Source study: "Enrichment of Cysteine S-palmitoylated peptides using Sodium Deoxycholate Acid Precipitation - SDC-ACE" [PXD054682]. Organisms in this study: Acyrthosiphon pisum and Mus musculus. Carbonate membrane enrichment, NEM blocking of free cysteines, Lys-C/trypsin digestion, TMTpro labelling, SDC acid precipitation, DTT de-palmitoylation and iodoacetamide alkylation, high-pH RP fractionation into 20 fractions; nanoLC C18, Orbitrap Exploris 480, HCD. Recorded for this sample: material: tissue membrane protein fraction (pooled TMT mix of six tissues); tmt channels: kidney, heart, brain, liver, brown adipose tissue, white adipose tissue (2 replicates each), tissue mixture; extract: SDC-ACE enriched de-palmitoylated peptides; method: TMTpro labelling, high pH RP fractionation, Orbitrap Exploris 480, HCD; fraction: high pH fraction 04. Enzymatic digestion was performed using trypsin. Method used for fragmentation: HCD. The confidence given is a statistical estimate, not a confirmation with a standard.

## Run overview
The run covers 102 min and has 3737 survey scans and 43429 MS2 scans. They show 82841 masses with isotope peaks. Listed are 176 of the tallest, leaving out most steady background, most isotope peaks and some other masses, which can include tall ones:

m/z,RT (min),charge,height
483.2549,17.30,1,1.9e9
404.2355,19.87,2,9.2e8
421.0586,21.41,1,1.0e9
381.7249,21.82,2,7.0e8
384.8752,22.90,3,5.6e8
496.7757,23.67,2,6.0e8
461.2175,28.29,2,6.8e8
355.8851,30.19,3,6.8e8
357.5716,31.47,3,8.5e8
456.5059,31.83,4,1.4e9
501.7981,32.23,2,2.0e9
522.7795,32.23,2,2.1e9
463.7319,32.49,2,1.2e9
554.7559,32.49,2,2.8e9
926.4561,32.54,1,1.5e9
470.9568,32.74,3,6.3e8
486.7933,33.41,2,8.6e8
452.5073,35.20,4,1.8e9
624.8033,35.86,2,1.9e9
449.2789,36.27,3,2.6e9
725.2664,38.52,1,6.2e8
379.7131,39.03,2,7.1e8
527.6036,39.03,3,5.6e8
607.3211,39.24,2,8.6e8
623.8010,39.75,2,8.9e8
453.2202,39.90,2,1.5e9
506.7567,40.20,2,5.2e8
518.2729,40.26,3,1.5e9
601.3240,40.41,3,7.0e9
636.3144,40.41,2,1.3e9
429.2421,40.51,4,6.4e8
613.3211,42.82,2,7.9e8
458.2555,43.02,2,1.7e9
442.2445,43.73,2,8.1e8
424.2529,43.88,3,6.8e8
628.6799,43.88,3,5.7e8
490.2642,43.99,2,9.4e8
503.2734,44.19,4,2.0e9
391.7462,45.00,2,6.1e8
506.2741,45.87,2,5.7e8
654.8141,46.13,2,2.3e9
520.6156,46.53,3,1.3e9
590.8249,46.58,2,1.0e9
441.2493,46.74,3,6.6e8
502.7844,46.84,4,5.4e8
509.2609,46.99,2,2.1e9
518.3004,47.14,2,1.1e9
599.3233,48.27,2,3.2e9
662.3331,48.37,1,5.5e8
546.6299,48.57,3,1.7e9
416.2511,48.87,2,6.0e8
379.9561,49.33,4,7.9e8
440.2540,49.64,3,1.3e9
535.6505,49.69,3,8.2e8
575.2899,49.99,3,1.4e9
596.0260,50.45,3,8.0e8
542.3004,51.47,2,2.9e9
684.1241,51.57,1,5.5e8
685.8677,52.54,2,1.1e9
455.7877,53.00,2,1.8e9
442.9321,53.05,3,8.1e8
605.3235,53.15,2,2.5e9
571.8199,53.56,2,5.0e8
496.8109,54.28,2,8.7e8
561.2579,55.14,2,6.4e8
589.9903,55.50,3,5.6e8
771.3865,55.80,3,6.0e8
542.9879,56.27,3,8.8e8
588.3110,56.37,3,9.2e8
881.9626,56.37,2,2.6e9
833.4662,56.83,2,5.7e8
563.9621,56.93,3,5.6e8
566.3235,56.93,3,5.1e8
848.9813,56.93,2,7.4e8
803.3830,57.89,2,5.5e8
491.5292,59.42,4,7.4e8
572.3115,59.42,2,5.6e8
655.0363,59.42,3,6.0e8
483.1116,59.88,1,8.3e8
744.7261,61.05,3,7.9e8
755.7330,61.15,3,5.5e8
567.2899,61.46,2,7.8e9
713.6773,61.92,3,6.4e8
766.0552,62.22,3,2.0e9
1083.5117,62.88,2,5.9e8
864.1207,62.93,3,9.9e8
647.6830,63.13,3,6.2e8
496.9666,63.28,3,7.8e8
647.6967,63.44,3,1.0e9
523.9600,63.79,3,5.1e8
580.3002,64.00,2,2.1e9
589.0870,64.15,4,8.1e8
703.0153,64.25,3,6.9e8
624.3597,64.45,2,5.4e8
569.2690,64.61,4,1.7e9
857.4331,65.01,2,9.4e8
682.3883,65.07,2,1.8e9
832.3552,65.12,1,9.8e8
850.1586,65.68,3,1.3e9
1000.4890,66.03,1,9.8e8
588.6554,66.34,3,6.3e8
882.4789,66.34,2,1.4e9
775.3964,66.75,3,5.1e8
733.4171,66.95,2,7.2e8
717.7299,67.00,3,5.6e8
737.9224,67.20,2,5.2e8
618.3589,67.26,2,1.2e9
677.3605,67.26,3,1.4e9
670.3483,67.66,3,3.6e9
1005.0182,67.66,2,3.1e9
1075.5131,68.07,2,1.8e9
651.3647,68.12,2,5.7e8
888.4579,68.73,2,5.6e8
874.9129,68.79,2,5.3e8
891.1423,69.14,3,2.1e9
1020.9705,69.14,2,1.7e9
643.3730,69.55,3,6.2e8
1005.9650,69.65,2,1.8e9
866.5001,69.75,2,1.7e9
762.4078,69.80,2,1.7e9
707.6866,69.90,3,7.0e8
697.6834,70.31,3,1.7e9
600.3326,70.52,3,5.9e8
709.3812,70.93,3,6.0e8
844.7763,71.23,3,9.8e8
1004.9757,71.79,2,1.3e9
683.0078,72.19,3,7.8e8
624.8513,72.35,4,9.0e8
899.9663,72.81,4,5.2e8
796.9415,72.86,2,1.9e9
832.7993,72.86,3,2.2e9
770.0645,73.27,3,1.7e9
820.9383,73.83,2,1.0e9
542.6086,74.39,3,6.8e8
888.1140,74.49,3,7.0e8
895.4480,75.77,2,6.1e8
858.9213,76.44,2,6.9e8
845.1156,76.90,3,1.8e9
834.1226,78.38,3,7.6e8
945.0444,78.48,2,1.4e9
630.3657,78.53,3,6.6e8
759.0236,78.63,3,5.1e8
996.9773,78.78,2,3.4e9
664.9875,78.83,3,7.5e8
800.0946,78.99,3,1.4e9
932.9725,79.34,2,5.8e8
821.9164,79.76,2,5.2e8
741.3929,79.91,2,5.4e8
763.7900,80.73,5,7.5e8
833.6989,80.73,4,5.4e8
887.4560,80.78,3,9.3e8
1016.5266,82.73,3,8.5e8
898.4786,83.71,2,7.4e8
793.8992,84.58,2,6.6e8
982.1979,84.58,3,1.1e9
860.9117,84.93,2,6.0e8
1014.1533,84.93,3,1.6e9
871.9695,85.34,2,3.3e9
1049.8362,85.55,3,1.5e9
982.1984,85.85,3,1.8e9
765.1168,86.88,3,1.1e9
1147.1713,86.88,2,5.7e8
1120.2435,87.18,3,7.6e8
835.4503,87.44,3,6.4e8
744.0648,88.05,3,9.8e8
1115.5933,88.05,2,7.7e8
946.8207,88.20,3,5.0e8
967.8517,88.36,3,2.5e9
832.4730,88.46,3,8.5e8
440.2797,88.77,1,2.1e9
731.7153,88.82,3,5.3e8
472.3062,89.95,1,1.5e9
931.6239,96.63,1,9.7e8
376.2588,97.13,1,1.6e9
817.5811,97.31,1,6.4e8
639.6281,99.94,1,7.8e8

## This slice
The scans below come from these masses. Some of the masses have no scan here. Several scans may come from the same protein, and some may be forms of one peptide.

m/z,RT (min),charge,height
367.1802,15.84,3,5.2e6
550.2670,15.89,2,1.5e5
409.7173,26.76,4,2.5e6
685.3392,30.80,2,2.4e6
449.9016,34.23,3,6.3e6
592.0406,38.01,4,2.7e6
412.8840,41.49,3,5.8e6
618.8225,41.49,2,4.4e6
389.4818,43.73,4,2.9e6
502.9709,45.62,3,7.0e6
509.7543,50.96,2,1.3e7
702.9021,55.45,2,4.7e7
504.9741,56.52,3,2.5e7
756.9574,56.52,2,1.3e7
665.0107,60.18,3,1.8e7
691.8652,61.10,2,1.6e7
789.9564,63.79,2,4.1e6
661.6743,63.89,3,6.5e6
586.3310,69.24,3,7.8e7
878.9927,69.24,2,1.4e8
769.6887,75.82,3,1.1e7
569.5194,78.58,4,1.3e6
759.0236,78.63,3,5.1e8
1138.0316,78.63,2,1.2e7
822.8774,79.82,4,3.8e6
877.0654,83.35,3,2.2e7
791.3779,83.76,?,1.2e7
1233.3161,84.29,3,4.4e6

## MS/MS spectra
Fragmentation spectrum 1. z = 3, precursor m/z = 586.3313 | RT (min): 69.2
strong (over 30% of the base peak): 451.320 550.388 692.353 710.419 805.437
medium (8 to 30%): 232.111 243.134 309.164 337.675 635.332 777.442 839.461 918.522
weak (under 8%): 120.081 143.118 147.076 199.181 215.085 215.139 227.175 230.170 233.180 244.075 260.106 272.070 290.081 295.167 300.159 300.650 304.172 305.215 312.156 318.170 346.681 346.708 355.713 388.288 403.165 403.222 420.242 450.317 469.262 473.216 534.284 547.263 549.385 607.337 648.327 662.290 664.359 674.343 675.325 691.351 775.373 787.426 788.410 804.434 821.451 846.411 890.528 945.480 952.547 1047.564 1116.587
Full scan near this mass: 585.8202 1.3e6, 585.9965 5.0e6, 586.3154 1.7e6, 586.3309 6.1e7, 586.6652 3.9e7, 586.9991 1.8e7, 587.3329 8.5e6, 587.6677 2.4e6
Sequences that fit:
- [TMTpro]-DNTGILEC[Carbamidomethyl]VK[TMTpro]: 99%
Fragment assignments: int IL-CO = 199.181, int LE-CO = 215.139, int IL = 227.175, int C[Carbamidomethyl]V-CO = 232.111, int LE = 243.134, int C[Carbamidomethyl]V = 260.106, int EC[Carbamidomethyl]-H2O = 272.070, int EC[Carbamidomethyl] = 290.081, tag ion = 305.215, y3^2 = 355.713, int LEC[Carbamidomethyl] = 403.165, b1 = 420.242, y1 = 451.320, b2 = 534.284, y2 = 550.388, a3 = 607.337, b3 = 635.332, a4 = 664.359, b4-H2O = 674.343, b4-NH3 = 675.325, b4 = 692.353, y3 = 710.419, a5 = 777.442, b5-H2O = 787.426, b5-NH3 = 788.410, b5 = 805.437, y4-H2O = 821.451, y4 = 839.461, a6 = 890.528, b6 = 918.522, y5 = 952.547, b7 = 1047.564

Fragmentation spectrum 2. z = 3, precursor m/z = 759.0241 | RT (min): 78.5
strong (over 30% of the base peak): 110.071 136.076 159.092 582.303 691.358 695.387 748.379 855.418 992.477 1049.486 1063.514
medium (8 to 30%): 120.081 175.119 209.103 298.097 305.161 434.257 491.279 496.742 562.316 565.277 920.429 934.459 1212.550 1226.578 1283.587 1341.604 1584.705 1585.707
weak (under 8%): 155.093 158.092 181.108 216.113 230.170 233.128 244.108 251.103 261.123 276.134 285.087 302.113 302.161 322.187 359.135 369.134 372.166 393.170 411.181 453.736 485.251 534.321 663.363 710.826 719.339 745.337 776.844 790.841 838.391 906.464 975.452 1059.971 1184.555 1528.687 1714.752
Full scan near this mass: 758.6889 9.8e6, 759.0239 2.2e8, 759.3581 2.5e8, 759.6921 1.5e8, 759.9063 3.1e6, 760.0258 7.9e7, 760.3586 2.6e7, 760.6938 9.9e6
Sequences that fit:
- [TMTpro]-EGAEGWDYAHC[Carbamidomethyl]LPYFR: 99%
Fragment assignments: immonium H = 110.071, immonium F = 120.081, immonium Y = 136.076, y1-NH3 = 158.092, immonium W = 159.092, y1 = 175.119, int AH-CO = 181.108, int AH = 209.103, int GW-CO = 216.113, int PY-CO = 233.128, int GW = 244.108, int PY = 261.123, int HC[Carbamidomethyl] = 298.097, int WD = 302.113, y2-NH3 = 305.161, y2 = 322.187, int GWD = 359.135, int AHC[Carbamidomethyl] = 369.134, int YAH = 372.166, int HC[Carbamidomethyl]L = 411.181, b1 = 434.257, y3 = 485.251, b2 = 491.279, y7^2 = 496.742, a3 = 534.321, b3 = 562.316, y4-NH3 = 565.277, y4 = 582.303, a4 = 663.363, b4 = 691.358, y5 = 695.387, b10^2 = 710.826, b5 = 748.379, b11^2 = 790.841, y6-NH3 = 838.391, y6 = 855.418, a6 = 906.464, b6 = 934.459, y7-NH3 = 975.452, y7 = 992.477, b7 = 1049.486, y8 = 1063.514, a8 = 1184.555, b8 = 1212.550, y9 = 1226.578, b9 = 1283.587, y10 = 1341.604, y12 = 1584.705, y12+i = 1585.707

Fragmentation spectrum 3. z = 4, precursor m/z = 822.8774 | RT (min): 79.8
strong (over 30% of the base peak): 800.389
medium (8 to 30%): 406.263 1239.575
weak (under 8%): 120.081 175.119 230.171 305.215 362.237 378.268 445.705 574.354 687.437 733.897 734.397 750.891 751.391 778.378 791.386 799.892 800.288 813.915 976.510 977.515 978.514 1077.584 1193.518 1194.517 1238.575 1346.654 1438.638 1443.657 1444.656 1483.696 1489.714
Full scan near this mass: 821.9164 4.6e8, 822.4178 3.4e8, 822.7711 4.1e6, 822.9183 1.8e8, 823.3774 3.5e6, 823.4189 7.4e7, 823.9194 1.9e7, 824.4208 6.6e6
Sequences that fit:
- [TMTpro]-HGM[Oxidation]DEFISSNPC[Carbamidomethyl]NFDHASLFEMVQR: 60%
- another sequence or form: 40%
Fragment assignments: immonium F = 120.081, y1 = 175.119, tag ion = 305.215, b5^2 = 445.705, y6-H2O = 791.386, b10 = 1438.638

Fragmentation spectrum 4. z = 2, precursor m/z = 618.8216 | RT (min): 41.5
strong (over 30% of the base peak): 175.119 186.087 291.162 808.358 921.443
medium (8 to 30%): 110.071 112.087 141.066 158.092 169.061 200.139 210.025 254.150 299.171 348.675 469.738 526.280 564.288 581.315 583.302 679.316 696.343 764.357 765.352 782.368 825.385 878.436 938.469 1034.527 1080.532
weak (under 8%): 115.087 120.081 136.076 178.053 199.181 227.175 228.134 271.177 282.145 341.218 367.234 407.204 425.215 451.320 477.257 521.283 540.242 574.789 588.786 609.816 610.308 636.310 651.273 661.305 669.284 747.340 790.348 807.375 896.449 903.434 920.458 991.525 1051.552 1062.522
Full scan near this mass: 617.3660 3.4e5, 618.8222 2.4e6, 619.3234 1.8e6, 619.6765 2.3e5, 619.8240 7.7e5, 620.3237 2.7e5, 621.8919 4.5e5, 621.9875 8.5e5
Sequences that fit:
- ANILEDSYRR: 99%
Fragment assignments: immonium R-NH3 = 112.087, immonium Y = 136.076, a2 = 158.092, b2-NH3 = 169.061, y1 = 175.119, b2 = 186.087, int IL-CO = 199.181, int NI-CO = 200.139, int IL = 227.175, int NI = 228.134, a3 = 271.177, b3-NH3 = 282.145, b3 = 299.171, int NIL = 341.218, y5^2 = 348.675, int SYR = 407.204, y7^2 = 469.738, y3-NH3 = 477.257, y8^2 = 526.280, y4-NH3 = 564.288, y9-NH3^2 = 574.789, y4 = 581.315, y9^2 = 583.302, precursor-H2O^2 = 609.816, precursor-NH3^2 = 610.308, y5-NH3 = 679.316, y5 = 696.343, y6-H2O = 807.375, y6-NH3 = 808.358, y6 = 825.385, y7-H2O = 920.458, y7-NH3 = 921.443, y7 = 938.469, y8-NH3 = 1034.527, y8 = 1051.552, b9 = 1062.522

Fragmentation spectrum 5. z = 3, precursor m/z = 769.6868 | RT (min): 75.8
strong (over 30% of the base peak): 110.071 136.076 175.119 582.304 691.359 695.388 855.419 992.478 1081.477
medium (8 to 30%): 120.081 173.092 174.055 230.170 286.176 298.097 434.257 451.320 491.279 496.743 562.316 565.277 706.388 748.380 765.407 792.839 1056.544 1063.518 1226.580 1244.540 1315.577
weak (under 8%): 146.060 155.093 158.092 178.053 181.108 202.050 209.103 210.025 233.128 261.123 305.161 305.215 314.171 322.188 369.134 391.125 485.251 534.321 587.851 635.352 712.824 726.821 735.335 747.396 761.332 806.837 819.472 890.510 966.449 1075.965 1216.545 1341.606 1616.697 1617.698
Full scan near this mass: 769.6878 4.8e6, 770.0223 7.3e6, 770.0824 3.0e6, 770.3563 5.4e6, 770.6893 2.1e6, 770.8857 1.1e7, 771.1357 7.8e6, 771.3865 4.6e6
Relative to scan 2, this peptide measures about 31.99 Da heavier. Recurring here: scan 2's y4, y5, y6, y7, y7^2, y8, y9 and y10. Moved by the same mass, divided by the ion's charge: scan 2's b6 to 966.449, b7 to 1081.477, b8 to 1244.540, b9 to 1315.577, b10^2 to 726.821.
Sequences that fit:
- [TMTpro]-EGAEGW[Dioxidation]DYAHC[Carbamidomethyl]LPYFR: 90%
Fragment assignments: immonium H = 110.071, immonium F = 120.081, immonium Y = 136.076, y1-NH3 = 158.092, y1 = 175.119, int AH-CO = 181.108, int AH = 209.103, int PY-CO = 233.128, int PY = 261.123, int HC[Carbamidomethyl] = 298.097, y2-NH3 = 305.161, tag ion = 305.215, y2 = 322.188, int AHC[Carbamidomethyl] = 369.134, int GW[Dioxidation]D = 391.125, b1 = 434.257, y3 = 485.251, b2 = 491.279, y7^2 = 496.743, a3 = 534.321, b3 = 562.316, y4-NH3 = 565.277, y4 = 582.304, b4 = 691.359, y5 = 695.388, b10^2 = 726.821, b5 = 748.380, b11^2 = 806.837, y6 = 855.419, b6 = 966.449, y7 = 992.478, y8 = 1063.518, b7 = 1081.477, a8 = 1216.545, y9 = 1226.580, b8 = 1244.540, b9 = 1315.577, y10 = 1341.606, y12 = 1616.697, y12+i = 1617.698

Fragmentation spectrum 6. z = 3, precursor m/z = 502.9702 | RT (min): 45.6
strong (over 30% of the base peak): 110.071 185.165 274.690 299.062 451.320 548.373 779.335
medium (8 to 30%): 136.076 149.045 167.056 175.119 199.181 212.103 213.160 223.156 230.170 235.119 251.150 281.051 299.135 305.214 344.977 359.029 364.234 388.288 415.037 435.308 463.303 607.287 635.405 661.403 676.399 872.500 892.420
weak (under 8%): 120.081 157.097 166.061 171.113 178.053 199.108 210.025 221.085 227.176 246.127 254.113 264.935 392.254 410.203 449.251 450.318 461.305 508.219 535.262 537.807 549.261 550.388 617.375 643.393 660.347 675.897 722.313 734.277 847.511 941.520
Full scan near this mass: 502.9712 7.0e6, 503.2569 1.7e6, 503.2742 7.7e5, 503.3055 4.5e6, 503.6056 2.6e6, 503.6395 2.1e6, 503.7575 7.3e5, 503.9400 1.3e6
Sequences that fit:
- VILHPTPNSPK[TMTpro]: 99%
Fragment assignments: immonium H = 110.071, int PT-CO = 171.113, a2 = 185.165, int PT = 199.108, int IL-CO = 199.181, int PN = 212.103, b2 = 213.160, int LH-CO = 223.156, int IL = 227.176, int HP = 235.119, int LH = 251.150, y2^2 = 274.690, int PNS = 299.135, tag ion = 305.214, int ILH = 364.234, int PTPN = 410.203, a4 = 435.308, int LHPT = 449.251, y1 = 451.320, b4 = 463.303, y2 = 548.373, y3 = 635.405, b6-H2O = 643.393, b6 = 661.403, b8 = 872.500, b9-H2O = 941.520

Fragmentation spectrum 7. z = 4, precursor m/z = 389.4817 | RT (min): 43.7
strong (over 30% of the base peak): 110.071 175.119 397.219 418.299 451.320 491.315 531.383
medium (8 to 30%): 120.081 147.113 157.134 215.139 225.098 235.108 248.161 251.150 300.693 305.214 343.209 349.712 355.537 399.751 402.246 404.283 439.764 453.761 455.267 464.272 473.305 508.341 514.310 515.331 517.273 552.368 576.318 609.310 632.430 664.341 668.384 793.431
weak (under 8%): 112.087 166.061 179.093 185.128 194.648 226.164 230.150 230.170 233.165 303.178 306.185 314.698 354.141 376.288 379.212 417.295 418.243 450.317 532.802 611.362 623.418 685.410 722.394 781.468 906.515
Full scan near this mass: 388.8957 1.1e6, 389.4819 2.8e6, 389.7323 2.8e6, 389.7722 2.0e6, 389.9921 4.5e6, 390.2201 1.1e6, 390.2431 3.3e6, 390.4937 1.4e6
Sequences that fit:
- [TMTpro]-VSHELGPSLRR: 99%
Fragment assignments: immonium H = 110.071, immonium R-NH3 = 112.087, y1 = 175.119, tag ion = 305.214, y5-NH3^2 = 306.185, y5^2 = 314.698, y6^2 = 343.209, int SHE = 354.141, y9^3 = 355.537, a1 = 376.288, b4^2 = 379.212, y7^2 = 399.751, b1 = 404.283, b2-H2O = 473.305, b2 = 491.315, y4-NH3 = 514.310, y9^2 = 532.802, y10^2 = 576.318, y5-NH3 = 611.362, y6-NH3 = 668.384, y6 = 685.410, y7-NH3 = 781.468

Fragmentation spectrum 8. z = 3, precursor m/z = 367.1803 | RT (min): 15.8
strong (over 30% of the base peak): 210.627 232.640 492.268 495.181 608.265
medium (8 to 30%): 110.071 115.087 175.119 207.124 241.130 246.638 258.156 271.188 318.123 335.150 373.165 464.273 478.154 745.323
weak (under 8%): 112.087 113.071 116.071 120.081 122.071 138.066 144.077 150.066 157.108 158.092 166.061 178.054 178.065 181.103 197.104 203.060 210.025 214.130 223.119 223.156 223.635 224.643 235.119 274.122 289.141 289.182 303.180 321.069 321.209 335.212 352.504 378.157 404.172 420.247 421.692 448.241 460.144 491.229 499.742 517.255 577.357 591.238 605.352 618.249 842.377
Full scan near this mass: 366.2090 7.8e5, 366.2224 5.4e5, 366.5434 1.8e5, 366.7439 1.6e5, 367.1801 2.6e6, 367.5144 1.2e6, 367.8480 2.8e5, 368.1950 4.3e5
Sequences that fit:
- TRPHLC[Carbamidomethyl]C[Carbamidomethyl]R: 99%
Fragment assignments: immonium H = 110.071, immonium R-NH3 = 112.087, y1-H2O = 157.108, y1-NH3 = 158.092, y1 = 175.119, int PH-CO = 207.124, int PH = 235.119, b2-NH3 = 241.130, b4^2 = 246.638, b2 = 258.156, int LC[Carbamidomethyl] = 274.122, b5^2 = 303.180, y2-NH3 = 318.123, int C[Carbamidomethyl]C[Carbamidomethyl] = 321.069, y2 = 335.150, y5^2 = 373.165, y6^2 = 421.692, a4 = 464.273, y3-NH3 = 478.154, y7-NH3^2 = 491.229, b4 = 492.268, y3 = 495.181, y7^2 = 499.742, a5 = 577.357, y4-NH3 = 591.238, b5 = 605.352, y4 = 608.265, y5 = 745.323, y6 = 842.377

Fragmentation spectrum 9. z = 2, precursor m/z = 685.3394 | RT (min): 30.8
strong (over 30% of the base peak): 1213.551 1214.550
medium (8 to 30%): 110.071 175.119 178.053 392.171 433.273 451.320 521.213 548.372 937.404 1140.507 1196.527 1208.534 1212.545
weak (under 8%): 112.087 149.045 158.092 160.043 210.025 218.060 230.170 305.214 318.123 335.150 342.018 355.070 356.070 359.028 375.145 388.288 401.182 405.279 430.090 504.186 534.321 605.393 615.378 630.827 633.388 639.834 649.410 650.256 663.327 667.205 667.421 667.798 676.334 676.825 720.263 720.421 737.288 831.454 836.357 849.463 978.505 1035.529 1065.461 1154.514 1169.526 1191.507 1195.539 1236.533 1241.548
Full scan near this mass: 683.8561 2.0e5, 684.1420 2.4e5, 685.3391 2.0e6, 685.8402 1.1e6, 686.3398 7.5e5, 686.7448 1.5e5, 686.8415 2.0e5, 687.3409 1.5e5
Sequences that fit:
- [TMTpro]-QTVSEEGC[Carbamidomethyl]R: 99%
Fragment assignments: immonium R-NH3 = 112.087, y1-NH3 = 158.092, y1 = 175.119, tag ion = 305.214, y2-NH3 = 318.123, y2 = 335.150, y3-NH3 = 375.145, y3 = 392.171, a1 = 405.279, b1 = 433.273, y4-NH3 = 504.186, y4 = 521.213, b2 = 534.321, a3 = 605.393, b3-H2O = 615.378, b3 = 633.388, y5 = 650.256, precursor-H2O^2 = 676.334, precursor-NH3^2 = 676.825, y6-NH3 = 720.263, b4 = 720.421, y6 = 737.288, b5-H2O = 831.454, y7 = 836.357, b5 = 849.463, y8 = 937.404, b6 = 978.505, b7 = 1035.529

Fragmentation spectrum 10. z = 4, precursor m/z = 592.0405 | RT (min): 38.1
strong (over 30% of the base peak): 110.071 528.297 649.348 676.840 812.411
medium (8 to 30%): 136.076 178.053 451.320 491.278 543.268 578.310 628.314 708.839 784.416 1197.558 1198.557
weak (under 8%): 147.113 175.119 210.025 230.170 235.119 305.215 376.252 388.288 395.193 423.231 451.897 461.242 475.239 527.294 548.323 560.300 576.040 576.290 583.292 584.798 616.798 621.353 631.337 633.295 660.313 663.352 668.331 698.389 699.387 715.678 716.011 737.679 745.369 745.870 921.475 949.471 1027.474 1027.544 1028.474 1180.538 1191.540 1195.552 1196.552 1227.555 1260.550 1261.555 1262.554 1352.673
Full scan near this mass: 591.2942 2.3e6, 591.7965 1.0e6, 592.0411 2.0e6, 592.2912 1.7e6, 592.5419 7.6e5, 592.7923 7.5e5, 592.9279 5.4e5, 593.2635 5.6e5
Sequences that fit:
- [TMTpro]-ADSAYHPSC[Carbamidomethyl]TC[Carbamidomethyl]K[TMTpro]M[Oxidation]GR: 99%
Fragment assignments: immonium H = 110.071, immonium Y = 136.076, y1 = 175.119, int HP = 235.119, tag ion = 305.215, b1 = 376.252, b6^2 = 475.239, b2 = 491.278, b3-H2O = 560.300, precursor-CH4SO^4 = 576.040, precursor-CH4SO^4+i = 576.290, b3 = 578.310, y7-CH4SO^2 = 584.798, y7^2 = 616.798, a4 = 621.353, y8-CH4SO^2 = 628.314, b4-H2O = 631.337, b4 = 649.348, y8^2 = 660.313, y9-CH4SO^2 = 676.840, y9^2 = 708.839, a5 = 784.416, b5 = 812.411, a6 = 921.475, b6 = 949.471, y9-CH4SO = 1352.673

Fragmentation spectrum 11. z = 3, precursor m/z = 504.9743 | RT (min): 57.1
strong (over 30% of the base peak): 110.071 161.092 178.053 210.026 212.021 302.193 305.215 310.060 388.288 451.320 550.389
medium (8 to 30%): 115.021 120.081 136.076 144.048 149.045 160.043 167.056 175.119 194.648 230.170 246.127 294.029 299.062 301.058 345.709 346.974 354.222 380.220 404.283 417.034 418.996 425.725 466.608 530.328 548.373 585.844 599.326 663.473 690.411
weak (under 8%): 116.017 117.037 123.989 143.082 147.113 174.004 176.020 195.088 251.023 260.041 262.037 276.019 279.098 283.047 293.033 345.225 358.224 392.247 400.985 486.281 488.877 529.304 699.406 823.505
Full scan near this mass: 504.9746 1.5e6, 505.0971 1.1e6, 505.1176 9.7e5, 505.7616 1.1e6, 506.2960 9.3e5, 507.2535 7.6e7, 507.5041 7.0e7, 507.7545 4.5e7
Sequences that fit:
- [TMTpro]-SNALC[Carbamidomethyl]LVK[TMTpro]: 85%
- another sequence or form: 15%
Fragment assignments: tag ion = 305.215, b1 = 392.247, y1 = 451.320, y2 = 550.389, y3 = 663.473, b4 = 690.411, y4 = 823.505

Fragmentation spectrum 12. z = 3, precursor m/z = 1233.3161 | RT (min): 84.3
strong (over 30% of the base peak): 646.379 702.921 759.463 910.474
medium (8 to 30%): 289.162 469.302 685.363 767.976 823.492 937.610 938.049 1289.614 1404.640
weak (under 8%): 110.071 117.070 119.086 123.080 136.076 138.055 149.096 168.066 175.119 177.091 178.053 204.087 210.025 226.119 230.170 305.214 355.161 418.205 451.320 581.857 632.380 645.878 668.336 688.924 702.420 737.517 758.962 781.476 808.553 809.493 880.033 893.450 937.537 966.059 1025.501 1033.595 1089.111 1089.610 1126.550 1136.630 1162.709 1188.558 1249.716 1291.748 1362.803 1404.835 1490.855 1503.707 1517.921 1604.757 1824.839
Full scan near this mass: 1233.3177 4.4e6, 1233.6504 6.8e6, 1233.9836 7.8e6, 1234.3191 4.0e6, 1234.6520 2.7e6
Sequences that fit:
- [TMTpro]-K[TMTpro]AEPQELLQLDGYTVDYTDPQPGLEGGR: 99%
Fragment assignments: immonium Y = 136.076, y1 = 175.119, int PQ = 226.119, y3 = 289.162, tag ion = 305.214, int EPQ = 355.161, y4 = 418.205, b3^2 = 469.302, b5^2 = 581.857, b6^2 = 646.379, y7-NH3 = 668.336, y7 = 685.363, b7^2 = 702.921, b1 = 737.517, b8^2 = 759.463, b2 = 808.553, b9^2 = 823.492, b10^2 = 880.033, y9-NH3 = 893.450, y9 = 910.474, b12^2 = 966.059, y10 = 1025.501, b14-H2O^2 = 1089.111, b14-NH3^2 = 1089.610, y11 = 1126.550, b5 = 1162.709, y12 = 1289.614, b6 = 1291.748, y13 = 1404.640, b7 = 1404.835, y14 = 1503.707, b8 = 1517.921, y15 = 1604.757, y17 = 1824.839

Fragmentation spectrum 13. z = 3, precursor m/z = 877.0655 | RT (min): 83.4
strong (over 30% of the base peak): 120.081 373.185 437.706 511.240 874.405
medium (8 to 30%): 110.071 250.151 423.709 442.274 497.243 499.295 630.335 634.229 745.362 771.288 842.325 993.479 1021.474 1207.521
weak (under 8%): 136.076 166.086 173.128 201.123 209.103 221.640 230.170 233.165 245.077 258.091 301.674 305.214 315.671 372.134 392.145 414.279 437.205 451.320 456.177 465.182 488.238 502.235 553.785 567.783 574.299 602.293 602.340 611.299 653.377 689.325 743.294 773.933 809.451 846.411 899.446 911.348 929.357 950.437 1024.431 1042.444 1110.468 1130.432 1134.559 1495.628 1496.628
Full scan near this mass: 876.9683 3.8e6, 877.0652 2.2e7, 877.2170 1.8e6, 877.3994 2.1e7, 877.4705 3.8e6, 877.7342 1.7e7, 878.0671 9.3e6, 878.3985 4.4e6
Sequences that fit:
- [TMTpro]-HGMDEFISSNPC[Carbamidomethyl]NFDHASLF: 99%
Fragment assignments: immonium H = 110.071, immonium F = 120.081, y1 = 166.086, int IS-CO = 173.128, int IS = 201.123, int HA = 209.103, b1^2 = 221.640, int DE = 245.077, b2^2 = 250.151, int PC[Carbamidomethyl] = 258.091, tag ion = 305.214, b3^2 = 315.671, int NPC[Carbamidomethyl] = 372.134, b4^2 = 373.185, int DEF = 392.145, a1 = 414.279, b5^2 = 437.706, b1 = 442.274, b2 = 499.295, b6-H2O^2 = 502.235, b6^2 = 511.240, b7^2 = 567.783, y5 = 574.299, b8-H2O^2 = 602.293, a3 = 602.340, b8^2 = 611.299, b3 = 630.335, int PC[Carbamidomethyl]NFD = 634.229, y6 = 689.325, b4 = 745.362, int PC[Carbamidomethyl]NFDH = 771.288, a5 = 846.411, b5 = 874.405, y8 = 950.437, a6 = 993.479, b6 = 1021.474, y9 = 1110.468, b7 = 1134.559, y10 = 1207.521, y13 = 1495.628, y13+i = 1496.628

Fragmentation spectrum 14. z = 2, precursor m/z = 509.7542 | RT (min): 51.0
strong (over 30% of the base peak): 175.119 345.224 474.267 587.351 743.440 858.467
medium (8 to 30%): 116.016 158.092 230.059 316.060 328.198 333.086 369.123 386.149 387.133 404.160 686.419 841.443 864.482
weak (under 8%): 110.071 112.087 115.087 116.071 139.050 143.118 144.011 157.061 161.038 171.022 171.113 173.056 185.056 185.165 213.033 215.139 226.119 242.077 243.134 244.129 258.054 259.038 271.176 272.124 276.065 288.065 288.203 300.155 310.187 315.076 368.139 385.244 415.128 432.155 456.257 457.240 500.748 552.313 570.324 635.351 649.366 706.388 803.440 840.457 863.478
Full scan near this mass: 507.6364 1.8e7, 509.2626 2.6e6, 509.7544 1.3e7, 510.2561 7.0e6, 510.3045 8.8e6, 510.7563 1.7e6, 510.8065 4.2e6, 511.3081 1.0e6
Sequences that fit: not identified

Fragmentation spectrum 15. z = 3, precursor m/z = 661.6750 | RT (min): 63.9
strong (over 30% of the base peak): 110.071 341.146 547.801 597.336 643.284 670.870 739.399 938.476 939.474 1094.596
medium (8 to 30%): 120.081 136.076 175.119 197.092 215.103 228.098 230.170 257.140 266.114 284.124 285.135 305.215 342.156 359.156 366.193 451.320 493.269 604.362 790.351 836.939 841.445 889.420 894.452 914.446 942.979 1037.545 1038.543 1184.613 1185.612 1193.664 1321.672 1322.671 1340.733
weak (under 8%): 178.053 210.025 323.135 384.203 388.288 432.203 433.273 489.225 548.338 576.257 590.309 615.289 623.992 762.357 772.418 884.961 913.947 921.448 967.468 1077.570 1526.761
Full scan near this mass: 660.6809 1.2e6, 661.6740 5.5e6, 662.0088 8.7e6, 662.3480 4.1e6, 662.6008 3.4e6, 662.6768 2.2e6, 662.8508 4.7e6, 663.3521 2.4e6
Sequences that fit:
- [Acetyl]-ATSGFHFVPC[Carbamidomethyl]ETK[TMTpro]R: 99%
Fragment assignments: immonium H = 110.071, immonium F = 120.081, y1 = 175.119, b2-H2O = 197.092, b2 = 215.103, int FH-CO = 257.140, b3-H2O = 284.124, int FH = 285.135, tag ion = 305.215, b4-H2O = 341.146, int GFH = 342.156, b4 = 359.156, int HFV = 384.203, int FHF = 432.203, int GFHF = 489.225, y6^2 = 547.801, y12^3 = 590.309, y7^2 = 597.336, a6 = 615.289, y13^3 = 623.992, b6 = 643.284, y8^2 = 670.870, y9^2 = 739.399, a7 = 762.357, b7 = 790.351, y11^2 = 841.445, y12^2 = 884.961, b8 = 889.420, y6-NH3 = 1077.570, y6 = 1094.596, y7 = 1193.664, y8 = 1340.733

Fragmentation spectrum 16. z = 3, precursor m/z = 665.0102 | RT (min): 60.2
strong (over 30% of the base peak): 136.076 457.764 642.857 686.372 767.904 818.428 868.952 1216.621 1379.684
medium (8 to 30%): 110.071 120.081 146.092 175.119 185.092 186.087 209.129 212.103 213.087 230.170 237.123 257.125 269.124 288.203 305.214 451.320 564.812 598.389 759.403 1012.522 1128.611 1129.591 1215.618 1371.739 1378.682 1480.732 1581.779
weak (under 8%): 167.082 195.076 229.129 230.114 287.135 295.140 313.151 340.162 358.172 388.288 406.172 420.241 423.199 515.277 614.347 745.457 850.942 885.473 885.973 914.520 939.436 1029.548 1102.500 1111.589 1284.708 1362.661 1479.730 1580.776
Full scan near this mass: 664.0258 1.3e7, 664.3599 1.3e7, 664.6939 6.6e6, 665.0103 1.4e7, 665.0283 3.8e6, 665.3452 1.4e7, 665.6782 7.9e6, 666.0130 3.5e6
Sequences that fit:
- AGQTTYSGVVDC[Carbamidomethyl]FRK[TMTpro]: 98%
Fragment assignments: immonium F = 120.081, immonium Y = 136.076, int GQ = 186.087, int QT-H2O = 212.103, a3 = 229.129, int QT = 230.114, b3 = 257.125, int GQT-H2O = 269.124, int GQT = 287.135, tag ion = 305.214, b4-H2O = 340.162, b4 = 358.172, y1 = 451.320, y4^2 = 457.764, y5^2 = 515.277, y6^2 = 564.812, y7^2 = 614.347, y8^2 = 642.857, y9^2 = 686.372, y10^2 = 767.904, y11^2 = 818.428, y12^2 = 868.952, y4 = 914.520, y5-NH3 = 1012.522, y5 = 1029.548, y6-NH3 = 1111.589, y6 = 1128.611, y8 = 1284.708, y9 = 1371.739

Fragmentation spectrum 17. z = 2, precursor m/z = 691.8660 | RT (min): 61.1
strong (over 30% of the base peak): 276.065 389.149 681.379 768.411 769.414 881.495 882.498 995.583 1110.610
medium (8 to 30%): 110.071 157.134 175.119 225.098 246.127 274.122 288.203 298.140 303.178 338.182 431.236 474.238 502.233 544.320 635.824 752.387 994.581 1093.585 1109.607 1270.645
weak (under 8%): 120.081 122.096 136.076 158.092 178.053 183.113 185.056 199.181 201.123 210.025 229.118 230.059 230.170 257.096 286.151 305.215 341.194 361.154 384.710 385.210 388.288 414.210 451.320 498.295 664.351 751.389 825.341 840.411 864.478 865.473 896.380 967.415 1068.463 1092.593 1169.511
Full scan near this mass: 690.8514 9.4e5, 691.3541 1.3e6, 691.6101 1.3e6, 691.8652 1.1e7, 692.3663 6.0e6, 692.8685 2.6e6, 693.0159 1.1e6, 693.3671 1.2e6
Sequences that fit: unknown

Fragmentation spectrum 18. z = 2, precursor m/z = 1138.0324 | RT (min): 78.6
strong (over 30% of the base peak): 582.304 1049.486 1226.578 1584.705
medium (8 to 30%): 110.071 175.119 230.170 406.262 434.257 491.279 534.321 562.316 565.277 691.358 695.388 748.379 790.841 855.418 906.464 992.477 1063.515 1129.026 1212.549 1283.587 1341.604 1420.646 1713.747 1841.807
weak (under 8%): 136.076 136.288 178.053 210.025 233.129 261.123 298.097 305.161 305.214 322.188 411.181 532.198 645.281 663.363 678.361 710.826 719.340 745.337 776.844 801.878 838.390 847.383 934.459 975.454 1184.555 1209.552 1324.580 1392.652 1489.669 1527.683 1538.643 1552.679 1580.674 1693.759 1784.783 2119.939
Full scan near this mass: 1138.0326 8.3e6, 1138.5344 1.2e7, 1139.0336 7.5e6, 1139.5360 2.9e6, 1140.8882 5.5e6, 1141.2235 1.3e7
The same neutral mass as scan 2, at another charge and at about the same time. The peaks in common include that scan's y4, y5, y6, y7, y8, y9, y10 and y12.
Sequences that fit:
- [TMTpro]-EGAEGWDYAHC[Carbamidomethyl]LPYFR: 99%
Fragment assignments: immonium H = 110.071, immonium Y = 136.076, y1 = 175.119, int PY-CO = 233.129, int PY = 261.123, int HC[Carbamidomethyl] = 298.097, y2-NH3 = 305.161, tag ion = 305.214, y2 = 322.188, a1 = 406.262, int HC[Carbamidomethyl]L = 411.181, b1 = 434.257, b2 = 491.279, int YAHC[Carbamidomethyl] = 532.198, a3 = 534.321, b3 = 562.316, y4-NH3 = 565.277, y4 = 582.304, a4 = 663.363, y5-NH3 = 678.361, b4 = 691.358, y5 = 695.388, b10^2 = 710.826, b5 = 748.379, b11^2 = 790.841, y6-NH3 = 838.390, b12^2 = 847.383, y6 = 855.418, a6 = 906.464, b6 = 934.459, y7-NH3 = 975.454, y7 = 992.477, b7 = 1049.486, y8 = 1063.515, precursor-H2O^2 = 1129.026, a8 = 1184.555, y9-NH3 = 1209.552, b8 = 1212.549, y9 = 1226.578, b9 = 1283.587, y10-NH3 = 1324.580, y10 = 1341.604, a10 = 1392.652, b10 = 1420.646, y11 = 1527.683, a11 = 1552.679, b11 = 1580.674, y12 = 1584.705, b12 = 1693.759, y13 = 1713.747, y14 = 1784.783, y15 = 1841.807

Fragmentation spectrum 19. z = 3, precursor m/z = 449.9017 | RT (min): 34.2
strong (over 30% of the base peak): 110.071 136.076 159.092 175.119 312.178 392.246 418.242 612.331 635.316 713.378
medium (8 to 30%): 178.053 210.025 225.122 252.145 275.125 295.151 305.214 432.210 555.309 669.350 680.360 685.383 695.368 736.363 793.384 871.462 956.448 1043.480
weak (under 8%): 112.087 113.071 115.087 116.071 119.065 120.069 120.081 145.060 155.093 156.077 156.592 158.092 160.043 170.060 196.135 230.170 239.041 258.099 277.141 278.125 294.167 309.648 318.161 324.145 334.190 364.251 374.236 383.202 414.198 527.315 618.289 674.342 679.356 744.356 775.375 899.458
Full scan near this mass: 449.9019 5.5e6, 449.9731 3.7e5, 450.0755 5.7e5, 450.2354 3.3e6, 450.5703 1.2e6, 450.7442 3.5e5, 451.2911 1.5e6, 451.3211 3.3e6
Sequences that fit:
- [TMTpro]-SYGTWHHR: 99%
Fragment assignments: immonium H = 110.071, immonium R-NH3 = 112.087, immonium Y = 136.076, y2^2 = 156.592, y1-NH3 = 158.092, immonium W = 159.092, y1 = 175.119, y3^2 = 225.122, int HH = 275.125, y2-H2O = 294.167, y2-NH3 = 295.151, tag ion = 305.214, y4-NH3^2 = 309.648, y2 = 312.178, y4^2 = 318.161, int WH = 324.145, a1 = 364.251, b1 = 392.246, y3-NH3 = 432.210, a2 = 527.315, b2 = 555.309, b3 = 612.331, y4-NH3 = 618.289, y4 = 635.316, precursor^2 = 674.342, a4 = 685.383, b4-H2O = 695.368, b4 = 713.378, y5 = 736.363, y6-H2O = 775.375, y6 = 793.384, a5 = 871.462, b5 = 899.458, y7 = 956.448

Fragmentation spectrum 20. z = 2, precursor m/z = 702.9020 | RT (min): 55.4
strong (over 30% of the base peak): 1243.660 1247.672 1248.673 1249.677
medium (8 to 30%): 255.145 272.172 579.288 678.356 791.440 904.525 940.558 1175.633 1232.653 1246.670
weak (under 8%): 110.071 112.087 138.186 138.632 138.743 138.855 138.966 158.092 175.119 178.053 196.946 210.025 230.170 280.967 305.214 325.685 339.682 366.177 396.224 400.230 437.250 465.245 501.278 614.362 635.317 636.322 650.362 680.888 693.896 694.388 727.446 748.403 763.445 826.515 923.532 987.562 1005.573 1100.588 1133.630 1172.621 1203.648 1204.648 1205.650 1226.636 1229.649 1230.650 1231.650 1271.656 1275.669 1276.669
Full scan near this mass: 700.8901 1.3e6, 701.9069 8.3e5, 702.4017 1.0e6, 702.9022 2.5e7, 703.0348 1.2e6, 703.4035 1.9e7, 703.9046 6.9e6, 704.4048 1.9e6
Sequences that fit:
- [TMTpro]-C[Carbamidomethyl]NVIITQPR: 99%
Fragment assignments: immonium R-NH3 = 112.087, y1-NH3 = 158.092, y1 = 175.119, y2-NH3 = 255.145, y2 = 272.172, tag ion = 305.214, y3 = 400.230, a1 = 437.250, b1 = 465.245, y4 = 501.278, b2 = 579.288, y5 = 614.362, a3 = 650.362, b3 = 678.356, precursor-H2O^2 = 693.896, precursor-NH3^2 = 694.388, y6 = 727.446, a4 = 763.445, b4 = 791.440, y7 = 826.515, b5 = 904.525, y8-NH3 = 923.532, y8 = 940.558, b6-H2O = 987.562, b6 = 1005.573, b7 = 1133.630

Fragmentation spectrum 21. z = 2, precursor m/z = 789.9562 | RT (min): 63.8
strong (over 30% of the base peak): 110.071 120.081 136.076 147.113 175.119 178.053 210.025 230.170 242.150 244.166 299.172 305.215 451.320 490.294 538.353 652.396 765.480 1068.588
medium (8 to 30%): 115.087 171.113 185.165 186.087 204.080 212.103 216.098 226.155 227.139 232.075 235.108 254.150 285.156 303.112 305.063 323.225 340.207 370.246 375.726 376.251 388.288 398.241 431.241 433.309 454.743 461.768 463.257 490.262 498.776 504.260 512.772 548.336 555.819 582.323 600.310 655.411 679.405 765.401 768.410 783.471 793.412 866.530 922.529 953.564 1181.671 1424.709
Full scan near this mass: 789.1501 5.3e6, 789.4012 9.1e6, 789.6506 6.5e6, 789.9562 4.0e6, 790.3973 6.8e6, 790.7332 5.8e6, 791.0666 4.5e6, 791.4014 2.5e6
Sequences that fit:
- LQGVLDSTLNSK[TMTpro]: 99%
Fragment assignments: b2 = 242.150, int QGV = 285.156, b3 = 299.172, tag ion = 305.215, a4 = 370.246, b4 = 398.241, y1-H2O = 433.309, y1 = 451.320, y2 = 538.353, y3 = 652.396, y4 = 765.480, y5 = 866.530, y6 = 953.564, y7 = 1068.588, y8 = 1181.671

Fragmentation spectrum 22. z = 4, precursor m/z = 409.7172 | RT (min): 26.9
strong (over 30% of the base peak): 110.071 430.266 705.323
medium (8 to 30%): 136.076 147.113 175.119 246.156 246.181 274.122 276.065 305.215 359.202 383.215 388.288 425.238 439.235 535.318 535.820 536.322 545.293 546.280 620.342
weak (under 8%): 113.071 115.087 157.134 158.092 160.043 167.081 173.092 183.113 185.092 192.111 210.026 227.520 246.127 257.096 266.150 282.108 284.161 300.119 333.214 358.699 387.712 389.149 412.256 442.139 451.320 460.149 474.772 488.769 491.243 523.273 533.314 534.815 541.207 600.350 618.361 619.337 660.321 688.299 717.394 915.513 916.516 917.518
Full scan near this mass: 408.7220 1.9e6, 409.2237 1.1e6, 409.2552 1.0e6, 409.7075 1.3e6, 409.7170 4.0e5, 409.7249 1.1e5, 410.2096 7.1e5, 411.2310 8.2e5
Sequences that fit:
- [TMTpro]-RQC[Carbamidomethyl]QVNYHAR: 99%
Fragment assignments: immonium H = 110.071, immonium Y = 136.076, y1-NH3 = 158.092, y1 = 175.119, y3^2 = 192.111, y2 = 246.156, tag ion = 305.215, y3 = 383.215, b4^2 = 439.235, b5^2 = 488.769, y4 = 546.280, y5 = 660.321

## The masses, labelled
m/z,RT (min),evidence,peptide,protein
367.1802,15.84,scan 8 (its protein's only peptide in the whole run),TRPHLC[Carbamidomethyl]C[Carbamidomethyl]R,Ecm1 (rests on one peptide)
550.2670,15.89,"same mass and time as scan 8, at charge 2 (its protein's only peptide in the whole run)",TRPHLC[Carbamidomethyl]C[Carbamidomethyl]R,Ecm1 (rests on one peptide)
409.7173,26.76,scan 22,[TMTpro]-RQC[Carbamidomethyl]QVNYHAR,Slc25a46
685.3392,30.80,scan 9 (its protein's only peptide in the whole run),[TMTpro]-QTVSEEGC[Carbamidomethyl]R,Grem2 (rests on one peptide)
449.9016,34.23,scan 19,[TMTpro]-SYGTWHHR,Rabggta
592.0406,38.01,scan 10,[TMTpro]-ADSAYHPSC[Carbamidomethyl]TC[Carbamidomethyl]K[TMTpro]M[Oxidation]GR,Chdh
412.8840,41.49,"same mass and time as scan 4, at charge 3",ANILEDSYRR,Nedd4
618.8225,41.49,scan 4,ANILEDSYRR,Nedd4
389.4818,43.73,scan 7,[TMTpro]-VSHELGPSLRR,Dhx30
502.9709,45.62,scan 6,VILHPTPNSPK[TMTpro],Cadps
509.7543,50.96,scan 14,unlabelled,-
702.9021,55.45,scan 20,[TMTpro]-C[Carbamidomethyl]NVIITQPR,Dhx30
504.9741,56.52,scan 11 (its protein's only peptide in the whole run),[TMTpro]-SNALC[Carbamidomethyl]LVK[TMTpro],non-specific serine/threonine protein kinase (A0A8R1W610) (rests on one peptide)
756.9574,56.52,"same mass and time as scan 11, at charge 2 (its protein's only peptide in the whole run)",[TMTpro]-SNALC[Carbamidomethyl]LVK[TMTpro],non-specific serine/threonine protein kinase (A0A8R1W610) (rests on one peptide)
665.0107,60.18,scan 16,AGQTTYSGVVDC[Carbamidomethyl]FRK[TMTpro],Slc25a12
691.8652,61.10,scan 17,unlabelled,-
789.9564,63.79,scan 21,LQGVLDSTLNSK[TMTpro],Cadps
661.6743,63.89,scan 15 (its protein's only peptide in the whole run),[Acetyl]-ATSGFHFVPC[Carbamidomethyl]ETK[TMTpro]R,Ttc39b (rests on one peptide)
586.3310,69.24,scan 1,[TMTpro]-DNTGILEC[Carbamidomethyl]VK[TMTpro],Slc25a46
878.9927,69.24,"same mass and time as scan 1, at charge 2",[TMTpro]-DNTGILEC[Carbamidomethyl]VK[TMTpro],Slc25a46
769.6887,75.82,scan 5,[TMTpro]-EGAEGW[Dioxidation]DYAHC[Carbamidomethyl]LPYFR,Chdh
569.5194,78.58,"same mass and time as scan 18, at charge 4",[TMTpro]-EGAEGWDYAHC[Carbamidomethyl]LPYFR,Chdh
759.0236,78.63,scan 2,[TMTpro]-EGAEGWDYAHC[Carbamidomethyl]LPYFR,Chdh
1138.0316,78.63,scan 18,[TMTpro]-EGAEGWDYAHC[Carbamidomethyl]LPYFR,Chdh
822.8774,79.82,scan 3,[TMTpro]-HGM[Oxidation]DEFISSNPC[Carbamidomethyl]NFDHASLFEMVQR (uncertain),"Cadps, if the peptide is right"
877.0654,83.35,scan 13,[TMTpro]-HGMDEFISSNPC[Carbamidomethyl]NFDHASLF,Cadps
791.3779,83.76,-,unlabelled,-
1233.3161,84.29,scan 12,[TMTpro]-K[TMTpro]AEPQELLQLDGYTVDYTDPQPGLEGGR,Cadps

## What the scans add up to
- Scans 1 and 22: 2 peptides of Mitochondrial outer membrane protein SLC25A46 (Slc25a46, Q9CQS4). These scans cover residues 125-134 and 232-241 of its 418 residues.
- Scans 2, 5, 10 and 18: 2 peptides of Choline dehydrogenase, mitochondrial (Chdh, Q8BJ64). These scans cover residues 155-170 and 508-522 of its 596 residues.
- Scans 6, 12, 13 and 21: 4 peptides of Calcium-dependent secretion activator 1 (Cadps, Q80TJ1). These scans cover residues 478-488, 561-588, 665-684 and 1304-1315 of its 1355 residues. Scan 3 may belong here too.
- Scans 7 and 20: 2 peptides of ATP-dependent RNA helicase DHX30 (Dhx30, Q99PU8). These scans cover residues 507-515 and 526-536 of its 1217 residues.